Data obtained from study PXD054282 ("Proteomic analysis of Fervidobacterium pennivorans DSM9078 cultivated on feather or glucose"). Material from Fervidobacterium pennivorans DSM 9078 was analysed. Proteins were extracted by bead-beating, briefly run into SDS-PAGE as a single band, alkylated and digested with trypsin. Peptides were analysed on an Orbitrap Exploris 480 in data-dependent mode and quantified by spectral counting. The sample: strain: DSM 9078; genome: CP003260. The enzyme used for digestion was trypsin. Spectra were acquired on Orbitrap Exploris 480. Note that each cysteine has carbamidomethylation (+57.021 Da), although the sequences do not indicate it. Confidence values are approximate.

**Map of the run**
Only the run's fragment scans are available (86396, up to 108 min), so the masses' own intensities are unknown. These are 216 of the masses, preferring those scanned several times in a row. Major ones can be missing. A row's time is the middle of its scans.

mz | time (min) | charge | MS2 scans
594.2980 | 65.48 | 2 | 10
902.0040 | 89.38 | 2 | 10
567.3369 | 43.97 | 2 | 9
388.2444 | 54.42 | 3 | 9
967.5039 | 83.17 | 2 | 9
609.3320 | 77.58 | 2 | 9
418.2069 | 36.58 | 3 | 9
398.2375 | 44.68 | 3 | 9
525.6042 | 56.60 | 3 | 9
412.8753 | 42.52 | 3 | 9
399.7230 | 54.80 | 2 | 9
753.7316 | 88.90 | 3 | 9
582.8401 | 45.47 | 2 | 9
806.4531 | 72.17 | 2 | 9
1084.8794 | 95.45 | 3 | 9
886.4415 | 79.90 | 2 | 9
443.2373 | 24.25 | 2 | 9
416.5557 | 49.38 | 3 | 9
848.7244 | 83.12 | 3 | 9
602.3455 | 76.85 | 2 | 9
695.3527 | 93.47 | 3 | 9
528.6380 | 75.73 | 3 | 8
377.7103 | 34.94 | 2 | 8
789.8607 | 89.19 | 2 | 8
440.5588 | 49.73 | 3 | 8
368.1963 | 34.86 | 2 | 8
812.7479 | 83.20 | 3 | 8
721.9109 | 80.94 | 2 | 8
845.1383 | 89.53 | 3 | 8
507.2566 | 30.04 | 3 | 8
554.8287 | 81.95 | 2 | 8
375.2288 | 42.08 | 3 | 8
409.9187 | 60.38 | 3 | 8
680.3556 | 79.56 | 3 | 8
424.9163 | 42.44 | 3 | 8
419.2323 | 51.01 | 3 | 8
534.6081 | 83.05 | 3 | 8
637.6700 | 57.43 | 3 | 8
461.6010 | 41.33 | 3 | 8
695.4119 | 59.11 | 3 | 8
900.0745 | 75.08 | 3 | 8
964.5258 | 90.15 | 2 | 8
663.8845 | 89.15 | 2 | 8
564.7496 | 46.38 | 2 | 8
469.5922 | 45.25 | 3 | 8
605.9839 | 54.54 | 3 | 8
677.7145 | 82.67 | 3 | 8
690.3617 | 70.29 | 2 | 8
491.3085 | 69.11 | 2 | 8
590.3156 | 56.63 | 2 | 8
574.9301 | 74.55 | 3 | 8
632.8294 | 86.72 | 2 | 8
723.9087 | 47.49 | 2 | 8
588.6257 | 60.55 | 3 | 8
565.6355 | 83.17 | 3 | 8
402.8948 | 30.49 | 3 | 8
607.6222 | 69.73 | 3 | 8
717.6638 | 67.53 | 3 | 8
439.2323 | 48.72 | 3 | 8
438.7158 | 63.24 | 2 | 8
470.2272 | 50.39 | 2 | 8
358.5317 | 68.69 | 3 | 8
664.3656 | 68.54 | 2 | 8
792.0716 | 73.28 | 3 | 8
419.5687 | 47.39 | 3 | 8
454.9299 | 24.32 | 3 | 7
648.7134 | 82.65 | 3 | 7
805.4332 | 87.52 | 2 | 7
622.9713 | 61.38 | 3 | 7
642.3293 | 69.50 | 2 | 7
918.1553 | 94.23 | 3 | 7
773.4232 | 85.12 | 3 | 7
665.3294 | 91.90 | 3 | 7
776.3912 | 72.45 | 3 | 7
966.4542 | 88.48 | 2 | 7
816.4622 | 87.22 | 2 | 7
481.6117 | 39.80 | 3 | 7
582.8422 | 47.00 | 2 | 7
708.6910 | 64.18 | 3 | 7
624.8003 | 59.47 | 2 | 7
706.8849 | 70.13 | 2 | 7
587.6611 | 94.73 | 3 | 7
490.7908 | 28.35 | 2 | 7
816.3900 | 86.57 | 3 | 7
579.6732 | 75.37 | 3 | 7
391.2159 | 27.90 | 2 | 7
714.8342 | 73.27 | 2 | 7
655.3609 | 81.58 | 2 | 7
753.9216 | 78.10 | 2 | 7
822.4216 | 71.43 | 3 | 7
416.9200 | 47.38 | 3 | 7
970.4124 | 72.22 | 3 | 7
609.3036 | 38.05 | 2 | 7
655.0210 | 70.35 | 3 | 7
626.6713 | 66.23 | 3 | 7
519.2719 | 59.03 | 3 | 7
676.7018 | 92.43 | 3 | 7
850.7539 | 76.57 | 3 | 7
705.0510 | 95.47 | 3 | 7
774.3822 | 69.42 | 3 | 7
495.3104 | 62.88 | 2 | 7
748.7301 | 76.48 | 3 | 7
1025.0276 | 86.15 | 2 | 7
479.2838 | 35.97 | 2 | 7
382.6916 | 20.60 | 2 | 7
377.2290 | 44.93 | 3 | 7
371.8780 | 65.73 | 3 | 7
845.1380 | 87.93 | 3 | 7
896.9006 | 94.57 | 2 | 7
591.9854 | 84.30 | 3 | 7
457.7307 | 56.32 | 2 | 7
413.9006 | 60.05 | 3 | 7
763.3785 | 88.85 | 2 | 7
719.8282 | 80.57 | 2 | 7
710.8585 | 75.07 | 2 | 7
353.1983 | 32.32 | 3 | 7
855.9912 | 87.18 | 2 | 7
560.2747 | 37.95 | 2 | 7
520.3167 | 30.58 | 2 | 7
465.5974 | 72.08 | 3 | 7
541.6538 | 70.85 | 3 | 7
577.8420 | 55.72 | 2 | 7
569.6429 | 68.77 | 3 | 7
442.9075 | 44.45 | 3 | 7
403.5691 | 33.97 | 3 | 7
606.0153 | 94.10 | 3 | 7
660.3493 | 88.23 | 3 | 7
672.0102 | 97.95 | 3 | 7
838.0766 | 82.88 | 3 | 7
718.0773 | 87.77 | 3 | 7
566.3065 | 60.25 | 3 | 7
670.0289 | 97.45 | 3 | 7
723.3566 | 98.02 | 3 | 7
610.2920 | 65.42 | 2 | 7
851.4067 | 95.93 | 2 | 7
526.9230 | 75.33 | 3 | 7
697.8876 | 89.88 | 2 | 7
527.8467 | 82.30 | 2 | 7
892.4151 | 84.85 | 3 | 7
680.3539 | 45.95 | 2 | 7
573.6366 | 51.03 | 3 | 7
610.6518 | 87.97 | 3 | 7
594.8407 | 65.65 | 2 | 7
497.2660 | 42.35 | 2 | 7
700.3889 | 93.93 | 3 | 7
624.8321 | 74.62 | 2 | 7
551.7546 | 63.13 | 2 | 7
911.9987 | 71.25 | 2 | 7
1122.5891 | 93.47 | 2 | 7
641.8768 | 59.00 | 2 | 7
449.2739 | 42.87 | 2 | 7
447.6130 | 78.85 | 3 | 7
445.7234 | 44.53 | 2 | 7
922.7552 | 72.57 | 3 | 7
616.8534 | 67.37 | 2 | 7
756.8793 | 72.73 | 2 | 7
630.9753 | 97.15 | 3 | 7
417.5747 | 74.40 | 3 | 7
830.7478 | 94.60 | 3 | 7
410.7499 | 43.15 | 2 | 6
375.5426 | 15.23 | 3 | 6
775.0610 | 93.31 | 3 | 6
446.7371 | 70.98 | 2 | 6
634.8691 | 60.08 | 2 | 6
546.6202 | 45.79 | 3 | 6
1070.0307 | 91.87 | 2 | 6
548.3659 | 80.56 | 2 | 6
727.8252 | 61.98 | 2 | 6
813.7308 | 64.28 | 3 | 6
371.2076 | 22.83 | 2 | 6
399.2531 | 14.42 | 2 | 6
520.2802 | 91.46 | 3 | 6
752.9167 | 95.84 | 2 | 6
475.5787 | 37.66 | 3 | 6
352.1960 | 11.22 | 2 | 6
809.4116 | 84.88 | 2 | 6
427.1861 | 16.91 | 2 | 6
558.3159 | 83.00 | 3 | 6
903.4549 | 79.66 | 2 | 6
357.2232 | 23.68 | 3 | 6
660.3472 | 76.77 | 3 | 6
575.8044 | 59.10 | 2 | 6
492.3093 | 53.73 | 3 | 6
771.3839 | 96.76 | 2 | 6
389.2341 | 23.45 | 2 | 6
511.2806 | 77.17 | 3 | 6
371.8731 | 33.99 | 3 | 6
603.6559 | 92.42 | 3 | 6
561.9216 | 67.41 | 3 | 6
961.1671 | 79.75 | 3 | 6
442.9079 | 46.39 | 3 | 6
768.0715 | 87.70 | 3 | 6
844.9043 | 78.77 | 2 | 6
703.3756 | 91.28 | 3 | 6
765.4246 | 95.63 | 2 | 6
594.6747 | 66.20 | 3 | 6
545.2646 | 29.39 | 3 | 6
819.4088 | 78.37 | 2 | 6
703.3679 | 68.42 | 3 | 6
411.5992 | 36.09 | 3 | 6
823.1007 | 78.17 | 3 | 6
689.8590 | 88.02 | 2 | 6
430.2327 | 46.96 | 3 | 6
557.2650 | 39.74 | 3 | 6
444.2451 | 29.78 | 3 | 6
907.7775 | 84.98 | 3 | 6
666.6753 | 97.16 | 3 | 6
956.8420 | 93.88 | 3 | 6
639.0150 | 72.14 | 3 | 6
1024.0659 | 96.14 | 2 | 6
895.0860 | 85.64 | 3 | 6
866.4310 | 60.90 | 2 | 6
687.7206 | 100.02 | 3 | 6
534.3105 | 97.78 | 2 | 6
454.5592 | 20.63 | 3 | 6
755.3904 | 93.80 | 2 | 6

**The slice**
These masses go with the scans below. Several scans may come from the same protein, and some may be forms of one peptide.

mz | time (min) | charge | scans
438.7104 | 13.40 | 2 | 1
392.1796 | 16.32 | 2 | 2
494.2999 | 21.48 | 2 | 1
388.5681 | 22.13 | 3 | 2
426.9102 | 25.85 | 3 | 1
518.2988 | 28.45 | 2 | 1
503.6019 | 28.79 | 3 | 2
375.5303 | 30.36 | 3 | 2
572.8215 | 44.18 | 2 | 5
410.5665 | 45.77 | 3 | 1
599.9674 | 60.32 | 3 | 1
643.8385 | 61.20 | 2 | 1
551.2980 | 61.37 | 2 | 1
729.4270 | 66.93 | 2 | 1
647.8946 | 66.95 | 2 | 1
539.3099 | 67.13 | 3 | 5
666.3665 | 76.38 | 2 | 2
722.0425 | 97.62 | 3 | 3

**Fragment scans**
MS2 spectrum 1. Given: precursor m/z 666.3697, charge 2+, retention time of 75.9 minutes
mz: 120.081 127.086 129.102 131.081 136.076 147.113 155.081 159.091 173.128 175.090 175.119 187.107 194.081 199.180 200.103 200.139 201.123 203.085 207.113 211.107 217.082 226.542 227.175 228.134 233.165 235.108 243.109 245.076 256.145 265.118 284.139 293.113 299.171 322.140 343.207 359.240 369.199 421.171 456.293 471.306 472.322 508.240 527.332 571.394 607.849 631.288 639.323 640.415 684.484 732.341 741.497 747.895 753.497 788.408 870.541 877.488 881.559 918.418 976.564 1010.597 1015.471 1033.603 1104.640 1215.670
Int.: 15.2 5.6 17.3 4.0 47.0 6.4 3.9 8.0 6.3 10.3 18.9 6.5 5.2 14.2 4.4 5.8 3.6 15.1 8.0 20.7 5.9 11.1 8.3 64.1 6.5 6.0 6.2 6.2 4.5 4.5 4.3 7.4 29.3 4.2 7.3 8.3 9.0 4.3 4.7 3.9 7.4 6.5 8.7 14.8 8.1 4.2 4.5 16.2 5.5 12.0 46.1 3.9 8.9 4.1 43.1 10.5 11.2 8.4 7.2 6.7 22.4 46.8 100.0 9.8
Explained peaks:
136.08,imm(Y)
640.42,y6
881.56,y8
753.50,y7
527.33,y5
343.21,y3
1010.60,y9
187.11,y2
456.29,y4
322.14,b3
131.08,a2
Suggested sequence: SAYEQILALRPA
Est. probability: 0.90

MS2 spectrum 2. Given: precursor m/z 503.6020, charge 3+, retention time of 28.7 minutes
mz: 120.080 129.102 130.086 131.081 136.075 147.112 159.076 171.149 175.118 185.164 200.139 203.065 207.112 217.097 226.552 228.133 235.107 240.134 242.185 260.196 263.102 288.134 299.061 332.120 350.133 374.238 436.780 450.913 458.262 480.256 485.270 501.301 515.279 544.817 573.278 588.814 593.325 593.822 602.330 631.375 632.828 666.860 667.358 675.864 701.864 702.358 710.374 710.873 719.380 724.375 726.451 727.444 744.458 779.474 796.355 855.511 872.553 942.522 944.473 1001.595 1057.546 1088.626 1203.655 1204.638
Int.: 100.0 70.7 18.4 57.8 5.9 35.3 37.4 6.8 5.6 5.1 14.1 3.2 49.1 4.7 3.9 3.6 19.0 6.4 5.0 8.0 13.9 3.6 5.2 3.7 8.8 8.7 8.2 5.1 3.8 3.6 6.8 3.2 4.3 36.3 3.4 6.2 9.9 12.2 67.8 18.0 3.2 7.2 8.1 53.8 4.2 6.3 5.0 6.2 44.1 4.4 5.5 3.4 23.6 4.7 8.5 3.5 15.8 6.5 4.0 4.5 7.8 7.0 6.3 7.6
Explained peaks:
120.08,imm(F)
129.10,y1-H2O
602.33,y10(2+)
131.08,a2
675.86,y11(2+)
207.11,SF-CO internal
719.38,y12(2+)
159.08,b2
544.82,y9(2+)
147.11,y1
744.46,y6
235.11,SF internal
130.09,y1-NH3
631.38,y5
872.55,y7
200.14,NI-CO internal
263.10,FD internal
593.82,y10-NH3(2+)
593.33,y10-H2O(2+)
350.13,SFD internal
374.24,y3
436.78,y7(2+)
667.36,y11-NH3(2+)
260.20,y2
666.86,y11-H2O(2+)
1088.63,y9
485.27,y4-H2O
1203.66,y10
710.87,y12-NH3(2+)
726.45,y6-H2O
450.91,y11(3+)
242.19,y2-H2O
710.37,y12-H2O(2+)
217.10,SF-H2O internal
1001.60,y8
458.26,SEKL internal
228.13,NI internal
288.13,b3-H2O
203.07,DS internal
501.30,y8(2+)
Suggested sequence: ASFDSEKLKENIK
Est. probability: 0.99

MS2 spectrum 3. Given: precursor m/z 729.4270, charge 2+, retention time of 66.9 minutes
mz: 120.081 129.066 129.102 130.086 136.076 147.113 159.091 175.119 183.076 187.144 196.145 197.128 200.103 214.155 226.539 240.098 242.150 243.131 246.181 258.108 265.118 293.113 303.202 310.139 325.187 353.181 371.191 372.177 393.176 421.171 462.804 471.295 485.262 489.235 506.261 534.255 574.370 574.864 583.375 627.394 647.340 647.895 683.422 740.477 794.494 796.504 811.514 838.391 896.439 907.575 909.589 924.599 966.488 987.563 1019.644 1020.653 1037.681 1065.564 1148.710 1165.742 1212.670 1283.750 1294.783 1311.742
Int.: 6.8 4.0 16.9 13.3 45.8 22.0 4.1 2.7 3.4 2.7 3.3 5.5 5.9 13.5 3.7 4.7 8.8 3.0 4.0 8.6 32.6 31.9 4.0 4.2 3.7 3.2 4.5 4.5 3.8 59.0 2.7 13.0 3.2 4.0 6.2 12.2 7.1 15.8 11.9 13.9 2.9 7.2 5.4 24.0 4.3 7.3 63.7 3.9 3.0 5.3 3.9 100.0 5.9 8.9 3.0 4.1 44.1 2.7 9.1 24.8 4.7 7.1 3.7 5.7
Explained peaks:
924.60,y9
811.51,y8
421.17,b3
136.08,imm(Y)
1037.68,y10
265.12,a2
293.11,b2
1165.74,y11
740.48,y7
147.11,y1
129.10,y1-H2O
574.86,y11-NH3(2+)
627.39,y6
214.16,QI-CO internal
130.09,y1-NH3
471.30,y5
534.26,b4
583.38,y11(2+)
1148.71,y11-NH3
987.56,b8
242.15,QI internal
258.11,EQ internal
647.90,y12(2+)
1283.75,a12
506.26,a4
1311.74,b12
907.58,y9-NH3
240.10,EQ-H2O internal
1212.67,b11
371.19,EQI internal
794.49,y8-NH3
1020.65,y10-NH3
129.07,AG internal
303.20,y3
246.18,y2
393.18,a3
325.19,PAGV internal
1294.78,y12
353.18,EQI-H2O internal
647.34,b5
462.80,y9(2+)
Suggested sequence: YEQILALRPAGVK
Est. probability: 0.99

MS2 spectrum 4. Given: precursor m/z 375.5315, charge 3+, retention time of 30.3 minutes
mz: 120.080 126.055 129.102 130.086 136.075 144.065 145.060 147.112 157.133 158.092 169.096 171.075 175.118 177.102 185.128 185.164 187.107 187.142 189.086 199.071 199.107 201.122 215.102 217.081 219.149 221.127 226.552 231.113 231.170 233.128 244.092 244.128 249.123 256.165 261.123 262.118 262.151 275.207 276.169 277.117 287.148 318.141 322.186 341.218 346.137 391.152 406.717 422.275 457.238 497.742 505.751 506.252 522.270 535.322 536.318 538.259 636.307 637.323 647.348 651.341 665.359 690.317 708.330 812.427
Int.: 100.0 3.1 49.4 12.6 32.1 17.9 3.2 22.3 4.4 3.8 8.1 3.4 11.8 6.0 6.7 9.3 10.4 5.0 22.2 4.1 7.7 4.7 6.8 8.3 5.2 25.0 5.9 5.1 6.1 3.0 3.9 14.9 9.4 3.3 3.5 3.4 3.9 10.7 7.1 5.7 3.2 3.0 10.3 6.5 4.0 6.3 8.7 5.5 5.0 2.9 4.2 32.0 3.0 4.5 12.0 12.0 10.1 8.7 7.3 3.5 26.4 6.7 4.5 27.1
Explained peaks:
120.08,imm(F)
506.25,y8(2+)
175.12,y1
322.19,y2
690.32,y6-H2O
708.33,y6
158.09,y1-NH3
522.27,y4
497.74,y8-NH3(2+)
Suggested sequence: IFRGEAEFR
Est. probability: 0.60
Probable co-eluting peptide: VDTFENFKK (3+), giving y1 147.11, b2 215.10, y2 275.21, y3 422.28, y4 536.32, y5 665.36, y6 812.43

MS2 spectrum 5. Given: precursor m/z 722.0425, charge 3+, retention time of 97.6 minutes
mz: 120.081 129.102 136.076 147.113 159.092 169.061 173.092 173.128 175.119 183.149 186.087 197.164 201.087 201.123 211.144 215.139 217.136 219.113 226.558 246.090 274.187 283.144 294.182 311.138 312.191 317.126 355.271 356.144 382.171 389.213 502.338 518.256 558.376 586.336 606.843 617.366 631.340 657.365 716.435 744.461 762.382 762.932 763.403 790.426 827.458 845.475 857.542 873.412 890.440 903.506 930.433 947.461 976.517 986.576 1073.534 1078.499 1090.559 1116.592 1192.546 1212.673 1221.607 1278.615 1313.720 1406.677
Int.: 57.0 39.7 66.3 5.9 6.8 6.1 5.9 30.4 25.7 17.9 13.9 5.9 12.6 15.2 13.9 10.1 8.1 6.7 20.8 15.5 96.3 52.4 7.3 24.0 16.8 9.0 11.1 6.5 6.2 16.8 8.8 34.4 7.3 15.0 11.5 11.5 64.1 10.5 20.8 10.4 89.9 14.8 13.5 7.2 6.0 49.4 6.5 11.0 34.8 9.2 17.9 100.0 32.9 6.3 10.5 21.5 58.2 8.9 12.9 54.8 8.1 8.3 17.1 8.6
Explained peaks: -
Suggested sequence: not identified

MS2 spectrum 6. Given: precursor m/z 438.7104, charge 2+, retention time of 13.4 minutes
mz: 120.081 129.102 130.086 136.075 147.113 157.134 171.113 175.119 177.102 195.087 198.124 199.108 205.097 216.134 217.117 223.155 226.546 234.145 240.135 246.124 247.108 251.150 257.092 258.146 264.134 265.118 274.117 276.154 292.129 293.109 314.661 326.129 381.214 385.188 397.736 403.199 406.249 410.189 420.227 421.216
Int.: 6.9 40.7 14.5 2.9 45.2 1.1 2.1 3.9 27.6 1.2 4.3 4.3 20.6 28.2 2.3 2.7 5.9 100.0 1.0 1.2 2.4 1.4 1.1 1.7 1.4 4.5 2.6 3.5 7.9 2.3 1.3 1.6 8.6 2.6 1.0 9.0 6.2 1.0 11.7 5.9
Explained peaks: -
Suggested sequence: unassigned

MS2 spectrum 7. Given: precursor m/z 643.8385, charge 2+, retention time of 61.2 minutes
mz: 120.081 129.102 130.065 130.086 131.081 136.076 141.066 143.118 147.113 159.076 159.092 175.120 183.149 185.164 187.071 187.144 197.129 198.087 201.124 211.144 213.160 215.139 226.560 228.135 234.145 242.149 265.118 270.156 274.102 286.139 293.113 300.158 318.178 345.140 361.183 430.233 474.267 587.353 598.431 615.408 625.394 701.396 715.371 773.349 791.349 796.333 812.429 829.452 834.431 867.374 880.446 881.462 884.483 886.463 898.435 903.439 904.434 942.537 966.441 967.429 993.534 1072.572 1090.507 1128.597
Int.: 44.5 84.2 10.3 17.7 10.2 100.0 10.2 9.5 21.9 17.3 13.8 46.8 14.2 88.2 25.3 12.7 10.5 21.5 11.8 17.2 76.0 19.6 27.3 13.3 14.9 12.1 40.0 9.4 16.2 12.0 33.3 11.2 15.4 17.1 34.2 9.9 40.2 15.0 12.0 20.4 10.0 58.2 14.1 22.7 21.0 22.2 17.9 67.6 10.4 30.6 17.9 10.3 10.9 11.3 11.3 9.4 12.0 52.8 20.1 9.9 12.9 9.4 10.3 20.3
Explained peaks:
829.45,y7
701.40,y6
942.54,y8
175.12,y1
474.27,y4
361.18,y3
198.09,b3-H2O
1128.60,y10
812.43,y7-NH3
159.08,b2
345.14,b4
274.10,SGE internal
587.35,y5
300.16,GEL internal
131.08,a2
141.07,b2-H2O
Suggested sequence: ASGELQNILGER
Est. probability: 0.99

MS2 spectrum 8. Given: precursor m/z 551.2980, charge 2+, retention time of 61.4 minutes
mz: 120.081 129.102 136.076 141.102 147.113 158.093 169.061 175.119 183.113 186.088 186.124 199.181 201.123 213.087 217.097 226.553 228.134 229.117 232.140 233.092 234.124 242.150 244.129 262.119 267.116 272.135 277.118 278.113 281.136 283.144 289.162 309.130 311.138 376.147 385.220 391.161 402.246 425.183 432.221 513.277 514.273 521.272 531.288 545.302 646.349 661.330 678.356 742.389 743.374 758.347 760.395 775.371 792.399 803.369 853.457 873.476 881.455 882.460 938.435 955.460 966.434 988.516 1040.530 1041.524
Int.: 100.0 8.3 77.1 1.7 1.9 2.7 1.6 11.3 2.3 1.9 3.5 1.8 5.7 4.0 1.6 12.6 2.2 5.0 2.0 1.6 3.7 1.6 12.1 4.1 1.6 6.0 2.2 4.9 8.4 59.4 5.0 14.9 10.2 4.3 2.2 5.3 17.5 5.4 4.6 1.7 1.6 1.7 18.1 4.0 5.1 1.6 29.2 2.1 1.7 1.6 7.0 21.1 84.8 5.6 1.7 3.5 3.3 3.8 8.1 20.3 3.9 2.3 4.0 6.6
Explained peaks:
175.12,y1
760.40,y7
201.12,a2
646.35,y6
229.12,b2
432.22,y4
545.30,y5
873.48,y8
158.09,y1-NH3
988.52,y9
742.39,y7-H2O
232.14,y2
743.37,y7-NH3
Suggested sequence: LDLNTLAEGR
Est. probability: 0.90
Probable co-eluting peptide: FYNFEINR (2+), giving y2 289.16, b2 311.14, y3 402.25, b3 425.18, y4 531.29, y5 678.36, y6 792.40, y7 955.46

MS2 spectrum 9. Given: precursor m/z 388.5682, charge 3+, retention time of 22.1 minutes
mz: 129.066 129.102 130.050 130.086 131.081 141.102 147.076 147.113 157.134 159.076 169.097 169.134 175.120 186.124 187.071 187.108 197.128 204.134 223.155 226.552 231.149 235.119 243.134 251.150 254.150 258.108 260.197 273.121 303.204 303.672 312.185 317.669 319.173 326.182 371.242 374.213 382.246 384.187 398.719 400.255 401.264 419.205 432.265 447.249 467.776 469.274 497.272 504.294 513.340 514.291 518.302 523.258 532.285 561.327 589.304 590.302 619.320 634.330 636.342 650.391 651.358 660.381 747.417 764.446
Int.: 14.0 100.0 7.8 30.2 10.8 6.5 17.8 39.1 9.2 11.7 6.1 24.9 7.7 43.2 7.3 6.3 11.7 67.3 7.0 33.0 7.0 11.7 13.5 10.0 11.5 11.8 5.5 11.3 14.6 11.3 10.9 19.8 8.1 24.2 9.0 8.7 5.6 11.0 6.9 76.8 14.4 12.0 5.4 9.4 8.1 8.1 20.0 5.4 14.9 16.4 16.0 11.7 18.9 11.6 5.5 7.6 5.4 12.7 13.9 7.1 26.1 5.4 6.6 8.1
Explained peaks:
129.10,y1-H2O
400.26,y4
204.13,y2
186.12,y2-H2O
147.11,y1
130.09,y1-NH3
651.36,b6
169.13,PV-CO internal
326.18,b6(2+)
497.27,b5-NH3
317.67,b6-NH3(2+)
518.30,y10(2+)
513.34,y5
303.20,y3
634.33,b6-NH3
159.08,TG internal
197.13,PV internal
254.15,PVG internal
273.12,TGN internal
384.19,b4-NH3
312.19,y9(3+)
131.08,TG-CO internal
251.15,IH internal
374.21,b7-NH3(2+)
467.78,y9(2+)
764.45,b7
223.16,IH-CO internal
747.42,b7-NH3
187.11,y2-NH3
382.25,y7(2+)
Suggested sequence: KTGNIHIPVGK
Est. probability: 0.99

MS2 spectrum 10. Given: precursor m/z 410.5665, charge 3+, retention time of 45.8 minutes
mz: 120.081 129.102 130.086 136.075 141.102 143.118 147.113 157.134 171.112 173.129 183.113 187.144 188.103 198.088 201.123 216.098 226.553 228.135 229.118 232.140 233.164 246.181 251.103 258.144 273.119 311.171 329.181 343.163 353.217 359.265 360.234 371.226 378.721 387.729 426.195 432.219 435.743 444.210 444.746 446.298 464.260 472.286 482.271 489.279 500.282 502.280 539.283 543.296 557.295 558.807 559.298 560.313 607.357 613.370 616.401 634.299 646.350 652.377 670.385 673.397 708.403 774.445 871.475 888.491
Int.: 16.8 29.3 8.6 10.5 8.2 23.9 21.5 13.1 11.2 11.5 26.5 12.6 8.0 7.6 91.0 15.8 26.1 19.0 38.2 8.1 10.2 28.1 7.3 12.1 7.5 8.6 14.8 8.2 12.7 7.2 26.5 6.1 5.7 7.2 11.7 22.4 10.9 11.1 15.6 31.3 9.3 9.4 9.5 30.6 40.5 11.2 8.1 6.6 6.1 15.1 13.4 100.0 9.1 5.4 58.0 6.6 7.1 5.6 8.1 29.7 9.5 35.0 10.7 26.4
Compared with scan 8, this peptide measures about 128.10 Da heavier. Recurring here: that scan's b2. Moved by the same mass: that scan's y2 to 360.23 (y3 here), y4 to 560.31 (y5 here), y5 to 673.40 (y6 here), y6 to 774.45 (y7 here), y7 to 888.49 (y8 here).
Explained peaks:
560.31,y5
201.12,a2
229.12,b2
774.45,y7
489.28,y4
673.40,y6
129.10,y1-H2O
360.23,y3
888.49,y8
147.11,y1
228.14,LN internal
216.10,NT internal
444.75,y8(2+)
558.81,y10(2+)
329.18,LNT internal
444.21,DLNT internal
435.74,y8-H2O(2+)
871.48,y8-NH3
130.09,y1-NH3
311.17,LNT-H2O internal
343.16,DLN internal
539.28,b5-H2O
670.39,b6
188.10,NT-CO internal
198.09,NT-H2O internal
387.73,y7(2+)
543.30,y5-NH3
557.30,b5
378.72,y7-H2O(2+)
652.38,b6-H2O
Suggested sequence: LDLNTLAEGRK
Est. probability: 0.99
Probable co-eluting peptide: KVGGTGLGLSIVK (3+), giving y2 246.18, y3 359.27, y4 446.30, b6 500.28, b7 613.37, y6 616.40

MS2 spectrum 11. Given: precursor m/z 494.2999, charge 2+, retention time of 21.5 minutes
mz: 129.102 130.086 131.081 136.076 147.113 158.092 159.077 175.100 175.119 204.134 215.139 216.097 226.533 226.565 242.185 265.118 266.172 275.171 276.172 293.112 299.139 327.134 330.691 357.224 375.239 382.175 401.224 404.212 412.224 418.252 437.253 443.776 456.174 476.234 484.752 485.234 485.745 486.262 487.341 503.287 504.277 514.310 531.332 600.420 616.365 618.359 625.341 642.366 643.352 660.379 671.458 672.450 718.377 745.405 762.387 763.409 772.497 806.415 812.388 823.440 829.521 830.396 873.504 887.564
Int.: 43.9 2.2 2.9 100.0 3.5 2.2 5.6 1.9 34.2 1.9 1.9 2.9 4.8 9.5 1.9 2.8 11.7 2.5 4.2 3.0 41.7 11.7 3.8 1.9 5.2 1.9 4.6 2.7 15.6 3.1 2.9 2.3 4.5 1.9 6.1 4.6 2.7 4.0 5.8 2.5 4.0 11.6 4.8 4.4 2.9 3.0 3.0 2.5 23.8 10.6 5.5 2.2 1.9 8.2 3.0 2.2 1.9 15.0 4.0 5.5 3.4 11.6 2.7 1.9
Explained peaks: -
Suggested sequence: no reliable match

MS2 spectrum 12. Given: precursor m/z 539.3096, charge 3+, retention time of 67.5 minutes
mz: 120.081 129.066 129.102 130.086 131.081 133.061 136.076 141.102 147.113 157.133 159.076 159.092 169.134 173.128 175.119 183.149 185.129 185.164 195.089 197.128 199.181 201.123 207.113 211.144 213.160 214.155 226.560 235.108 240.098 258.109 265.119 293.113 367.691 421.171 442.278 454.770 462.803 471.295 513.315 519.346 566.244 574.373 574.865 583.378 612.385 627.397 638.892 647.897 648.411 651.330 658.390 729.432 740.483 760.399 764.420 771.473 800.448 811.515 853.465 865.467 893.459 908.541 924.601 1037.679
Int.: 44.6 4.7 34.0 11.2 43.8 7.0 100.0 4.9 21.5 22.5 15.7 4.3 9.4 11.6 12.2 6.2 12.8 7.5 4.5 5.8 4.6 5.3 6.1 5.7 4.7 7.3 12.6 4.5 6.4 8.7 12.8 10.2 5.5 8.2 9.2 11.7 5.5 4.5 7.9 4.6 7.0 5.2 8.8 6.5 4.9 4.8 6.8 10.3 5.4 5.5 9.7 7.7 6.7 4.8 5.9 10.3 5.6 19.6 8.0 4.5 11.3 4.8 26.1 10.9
Against scan 3, this peptide measures about 158.07 Da heavier. The peaks in common include scan 3's y6, y7, y8, y9, y9(2+), y10, y11(2+) and y12(2+).
Explained peaks:
136.08,imm(Y)
131.08,a2
129.10,y1-H2O
924.60,y9
157.13,LA-CO internal
147.11,y1
811.52,y8
159.08,b2
185.13,LA internal
265.12,YE-CO internal
130.09,y1-NH3
1037.68,y10
647.90,y12(2+)
293.11,YE internal
574.87,y11-NH3(2+)
258.11,EQ internal
421.17,YEQ internal
729.43,y13(2+)
638.89,y12-H2O(2+)
740.48,y7
583.38,y11(2+)
240.10,EQ-H2O internal
207.11,AY-CO internal
462.80,y9(2+)
627.40,y6
129.07,AG internal
519.35,y10(2+)
235.11,AY internal
471.30,y5
Suggested sequence: SAYEQILALRPAGVK
Est. probability: 0.99

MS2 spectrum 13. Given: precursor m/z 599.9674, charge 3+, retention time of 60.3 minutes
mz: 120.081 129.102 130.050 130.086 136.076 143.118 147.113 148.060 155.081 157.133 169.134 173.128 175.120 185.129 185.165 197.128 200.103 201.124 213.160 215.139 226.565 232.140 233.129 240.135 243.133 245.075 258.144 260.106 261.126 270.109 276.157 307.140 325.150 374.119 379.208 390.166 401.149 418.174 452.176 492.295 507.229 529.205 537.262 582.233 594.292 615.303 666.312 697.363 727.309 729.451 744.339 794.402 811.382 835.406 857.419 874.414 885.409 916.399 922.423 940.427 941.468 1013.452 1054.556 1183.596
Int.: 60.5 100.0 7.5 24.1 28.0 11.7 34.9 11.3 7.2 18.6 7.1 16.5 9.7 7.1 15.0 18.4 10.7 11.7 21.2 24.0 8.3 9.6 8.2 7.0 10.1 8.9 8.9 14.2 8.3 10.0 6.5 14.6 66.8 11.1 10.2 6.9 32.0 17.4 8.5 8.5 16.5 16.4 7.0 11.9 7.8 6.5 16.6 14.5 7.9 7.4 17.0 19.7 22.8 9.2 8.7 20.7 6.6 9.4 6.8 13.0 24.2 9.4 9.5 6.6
Explained peaks:
129.10,y1-H2O
325.15,y5-NH3(2+)
120.08,imm(F)
147.11,y1
941.47,y7
130.09,y1-NH3
794.40,y6
744.34,b6
666.31,y5
374.12,DEE internal
1054.56,y8
835.41,y13(2+)
258.14,y2-H2O
857.42,b7
727.31,b6-NH3
594.29,precursor-NH3(3+)
537.26,y4
1183.60,y9
615.30,b5
276.16,y2
Suggested sequence: KDEELEIFKENFEK
Est. probability: 0.99

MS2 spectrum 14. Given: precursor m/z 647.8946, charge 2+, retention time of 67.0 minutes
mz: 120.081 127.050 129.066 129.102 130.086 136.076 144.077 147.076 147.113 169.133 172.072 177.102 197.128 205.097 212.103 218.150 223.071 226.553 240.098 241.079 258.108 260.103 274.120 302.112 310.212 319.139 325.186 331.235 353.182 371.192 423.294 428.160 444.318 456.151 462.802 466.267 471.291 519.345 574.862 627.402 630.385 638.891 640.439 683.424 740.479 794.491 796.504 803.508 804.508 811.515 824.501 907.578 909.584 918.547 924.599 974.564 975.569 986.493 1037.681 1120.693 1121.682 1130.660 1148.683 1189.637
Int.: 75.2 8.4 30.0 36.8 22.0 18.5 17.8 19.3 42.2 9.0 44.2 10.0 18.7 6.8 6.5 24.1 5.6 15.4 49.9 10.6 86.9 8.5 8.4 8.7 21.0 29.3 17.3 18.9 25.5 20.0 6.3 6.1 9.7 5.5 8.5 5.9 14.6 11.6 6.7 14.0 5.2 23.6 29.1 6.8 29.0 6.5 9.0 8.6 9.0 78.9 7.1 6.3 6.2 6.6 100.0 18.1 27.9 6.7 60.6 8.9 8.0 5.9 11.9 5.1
Against scan 3, the neutral mass is about 163.06 Da lighter. Shared peaks include scan 3's y1, y5, y7, y8, y9, y9(2+) and y10. Moved by the same mass: scan 3's b3 to 258.11 (b2 here), b4 to 371.19 (b3 here), b8 to 824.50 (b7 here), b12 to 1148.68 (b11 here).
Explained peaks:
924.60,y9
258.11,b2
811.52,y8
1037.68,y10
240.10,b2-H2O
147.11,y1
129.10,y1-H2O
129.07,AG internal
740.48,y7
975.57,b9-NH3
353.18,b3-H2O
638.89,precursor-H2O(2+)
130.09,y1-NH3
371.19,b3
325.19,PAGV internal
471.29,y5
1148.68,b11
519.35,y10(2+)
241.08,b2-NH3
796.50,a7
462.80,y9(2+)
824.50,b7
574.86,y11-NH3(2+)
794.49,y8-NH3
907.58,y9-NH3
466.27,b4-H2O
1130.66,b11-H2O
Suggested sequence: EQILALRPAGVK
Est. probability: 0.99

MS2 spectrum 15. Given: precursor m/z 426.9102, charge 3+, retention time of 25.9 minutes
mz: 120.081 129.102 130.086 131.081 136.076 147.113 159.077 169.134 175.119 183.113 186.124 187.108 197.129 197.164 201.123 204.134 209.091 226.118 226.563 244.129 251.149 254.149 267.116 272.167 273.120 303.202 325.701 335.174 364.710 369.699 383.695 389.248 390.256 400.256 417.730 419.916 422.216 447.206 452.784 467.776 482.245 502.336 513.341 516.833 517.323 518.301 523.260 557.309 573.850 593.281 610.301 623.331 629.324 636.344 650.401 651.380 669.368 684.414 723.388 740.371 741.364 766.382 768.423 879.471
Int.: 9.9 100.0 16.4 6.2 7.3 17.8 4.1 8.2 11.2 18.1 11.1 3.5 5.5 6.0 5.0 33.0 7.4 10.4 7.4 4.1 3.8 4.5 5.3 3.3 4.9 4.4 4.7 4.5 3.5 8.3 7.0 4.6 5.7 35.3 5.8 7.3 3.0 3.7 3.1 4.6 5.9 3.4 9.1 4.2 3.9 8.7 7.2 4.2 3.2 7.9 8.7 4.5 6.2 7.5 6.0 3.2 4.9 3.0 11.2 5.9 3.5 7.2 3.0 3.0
Compared with scan 9, this peptide measures about 115.03 Da heavier. Shared peaks include that scan's y1, y2, y3, y4, y5, y9(2+) and y10(2+). Moved by the same mass, divided by the ion's charge: scan 9's b6 to 766.38 (b7 here), b6(2+) to 383.70 (b7(2+) here), b7 to 879.47 (b8 here).
Explained peaks:
129.10,y1-H2O
400.26,y4
204.13,y2
147.11,y1
130.09,y1-NH3
186.12,y2-H2O
226.12,b2-H2O
513.34,y5
518.30,y10(2+)
766.38,b7
383.70,b7(2+)
629.32,b6
650.40,y6
273.12,TGN internal
325.70,y6(2+)
467.78,y9(2+)
254.15,PVG internal
303.20,y3
244.13,b2
187.11,y2-NH3
879.47,b8
422.22,GNIH internal
Suggested sequence: DKTGNIHIPVGK
Est. probability: 0.99

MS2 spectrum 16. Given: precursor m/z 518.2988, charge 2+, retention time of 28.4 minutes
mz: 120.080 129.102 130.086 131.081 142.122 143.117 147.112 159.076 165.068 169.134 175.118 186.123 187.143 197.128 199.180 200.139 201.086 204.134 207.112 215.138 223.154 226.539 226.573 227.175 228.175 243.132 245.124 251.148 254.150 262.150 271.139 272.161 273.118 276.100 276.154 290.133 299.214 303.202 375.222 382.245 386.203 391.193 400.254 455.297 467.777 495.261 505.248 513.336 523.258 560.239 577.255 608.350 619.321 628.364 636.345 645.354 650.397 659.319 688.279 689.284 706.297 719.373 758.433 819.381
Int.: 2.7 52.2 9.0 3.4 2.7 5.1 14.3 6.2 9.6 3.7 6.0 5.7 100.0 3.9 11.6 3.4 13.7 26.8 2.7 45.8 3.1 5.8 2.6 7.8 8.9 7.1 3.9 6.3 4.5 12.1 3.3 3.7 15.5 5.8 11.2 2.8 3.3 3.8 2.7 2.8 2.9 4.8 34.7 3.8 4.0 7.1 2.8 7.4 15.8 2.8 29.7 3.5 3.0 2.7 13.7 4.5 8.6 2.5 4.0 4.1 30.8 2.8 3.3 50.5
Against scan 9, this peptide measures about 128.10 Da lighter. The peaks in common include scan 9's y1, y2, y3, y4, y5, y7(2+) and y9(2+). Moved by the same mass: scan 9's b6 to 523.26 (b5 here), b7 to 636.35 (b6 here).
Explained peaks:
129.10,y1-H2O
400.25,y4
204.13,y2
523.26,b5
273.12,b3
147.11,y1
636.35,b6
130.09,y1-NH3
650.40,y6
513.34,y5
159.08,b2
186.12,y2-H2O
254.15,PVG internal
467.78,y9(2+)
245.12,a3
303.20,y3
608.35,a6
131.08,a2
619.32,b6-NH3
386.20,b4
382.25,y7(2+)
505.25,b5-H2O
Suggested sequence: TGNIHIPVGK
Est. probability: 0.99
Probable co-eluting peptide: TLLEGEESR (2+), giving y1 175.12, b2 215.14, y2 262.15, y3 391.19, y5 577.26, y6 706.30, y7 819.38

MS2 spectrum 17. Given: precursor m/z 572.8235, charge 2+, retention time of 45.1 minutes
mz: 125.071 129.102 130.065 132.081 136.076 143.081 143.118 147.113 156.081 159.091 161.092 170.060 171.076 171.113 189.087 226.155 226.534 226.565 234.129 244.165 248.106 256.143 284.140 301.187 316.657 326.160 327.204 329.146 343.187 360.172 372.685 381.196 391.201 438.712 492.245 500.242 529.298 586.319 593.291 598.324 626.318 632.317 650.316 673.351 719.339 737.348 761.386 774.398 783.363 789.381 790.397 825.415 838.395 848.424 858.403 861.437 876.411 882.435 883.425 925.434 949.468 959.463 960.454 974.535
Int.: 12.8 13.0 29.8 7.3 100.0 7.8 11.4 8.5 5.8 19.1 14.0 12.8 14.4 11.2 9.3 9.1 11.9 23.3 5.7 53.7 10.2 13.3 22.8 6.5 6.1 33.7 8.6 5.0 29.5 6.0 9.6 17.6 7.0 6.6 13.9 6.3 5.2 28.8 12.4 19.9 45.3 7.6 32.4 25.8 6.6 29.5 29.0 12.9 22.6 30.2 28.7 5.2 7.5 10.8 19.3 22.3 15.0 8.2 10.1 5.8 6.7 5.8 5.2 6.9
Explained peaks:
343.19,y7-H2O(2+)
861.44,y9
129.10,y1-H2O
143.12,a2
171.11,b2
147.11,y1
974.54,y10
Suggested sequence: AVIASTMGPGIK
Est. probability: 0.90
Probable co-eluting peptide: WRPWYSTSGTTM[+15.9949]PK (3+), giving y2 244.17, y3 391.20, y4 492.25, b4 626.32, y6 650.32, y7 737.35, b5 789.38, y8 838.40, b6 876.41, y9 925.43

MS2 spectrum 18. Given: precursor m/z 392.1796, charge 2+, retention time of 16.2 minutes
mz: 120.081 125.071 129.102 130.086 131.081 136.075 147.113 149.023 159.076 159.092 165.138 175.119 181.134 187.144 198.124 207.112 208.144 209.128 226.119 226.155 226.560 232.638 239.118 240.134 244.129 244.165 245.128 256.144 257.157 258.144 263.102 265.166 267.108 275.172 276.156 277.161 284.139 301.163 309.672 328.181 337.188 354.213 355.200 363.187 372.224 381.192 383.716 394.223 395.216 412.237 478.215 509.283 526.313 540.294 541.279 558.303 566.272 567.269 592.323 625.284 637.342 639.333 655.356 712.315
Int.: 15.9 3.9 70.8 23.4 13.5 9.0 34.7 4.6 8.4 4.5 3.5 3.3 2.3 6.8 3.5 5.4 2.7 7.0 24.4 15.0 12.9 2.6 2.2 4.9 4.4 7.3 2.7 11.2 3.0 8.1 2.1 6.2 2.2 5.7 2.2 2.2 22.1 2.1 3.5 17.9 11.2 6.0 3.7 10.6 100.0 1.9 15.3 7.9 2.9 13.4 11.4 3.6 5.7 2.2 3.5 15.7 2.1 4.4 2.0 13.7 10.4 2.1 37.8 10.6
Relative to scan 2, this peptide measures about 725.44 Da lighter. Shared peaks include scan 2's b2 and y1. Moved by the same mass: scan 2's y8 to 276.16 (y2 here), y9 to 363.19 (y3 here), y10 to 478.22 (y4 here).
Explained peaks:
129.10,y1-H2O
147.11,y1
130.09,y1-NH3
120.08,imm(F)
625.28,y5
131.08,a2
478.22,y4
712.32,y6
363.19,y3
159.08,b2
258.14,y2-H2O
276.16,y2
Suggested sequence: ASFDSEK
Est. probability: 0.99

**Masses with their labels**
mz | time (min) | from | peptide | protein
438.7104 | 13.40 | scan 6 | unknown | -
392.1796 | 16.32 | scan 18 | ASFDSEK | rplA
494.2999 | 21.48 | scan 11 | unknown | -
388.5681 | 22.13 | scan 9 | KTGNIHIPVGK | rplA
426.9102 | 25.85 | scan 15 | DKTGNIHIPVGK | rplA
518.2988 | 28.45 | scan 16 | TGNIHIPVGK | rplA
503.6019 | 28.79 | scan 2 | ASFDSEKLKENIK | rplA
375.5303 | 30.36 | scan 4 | IFRGEAEFR (uncertain) | Flagellar protein FlaG (H9UA08), if the peptide is right
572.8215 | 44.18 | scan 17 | AVIASTMGPGIK | rplA
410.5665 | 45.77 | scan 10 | LDLNTLAEGRK | rplA
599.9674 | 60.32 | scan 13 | KDEELEIFKENFEK | Flagellar protein FlaG (H9UA08)
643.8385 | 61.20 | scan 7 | ASGELQNILGER | Flagellar protein FlaG (H9UA08)
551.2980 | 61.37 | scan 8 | LDLNTLAEGR | rplA
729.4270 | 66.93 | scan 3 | YEQILALRPAGVK | rplA
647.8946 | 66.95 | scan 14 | EQILALRPAGVK | rplA
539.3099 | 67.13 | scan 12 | SAYEQILALRPAGVK | rplA
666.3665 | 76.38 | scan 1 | SAYEQILALRPA | rplA
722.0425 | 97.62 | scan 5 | unknown | -

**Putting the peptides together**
- Scans 1, 2, 3, 8, 9, 10, 12, 14, 15, 16, 17 and 18: 12 peptides of Large ribosomal subunit protein uL1 (rplA, H9UCM6). These scans cover residues 167-206 and 213-235 of its 235 residues.
- Scans 7 and 13: 2 peptides of Flagellar protein FlaG (Ferpe_0200, H9UA08). These scans cover residues 46-71 of its 131 residues. Scan 4 may belong here too.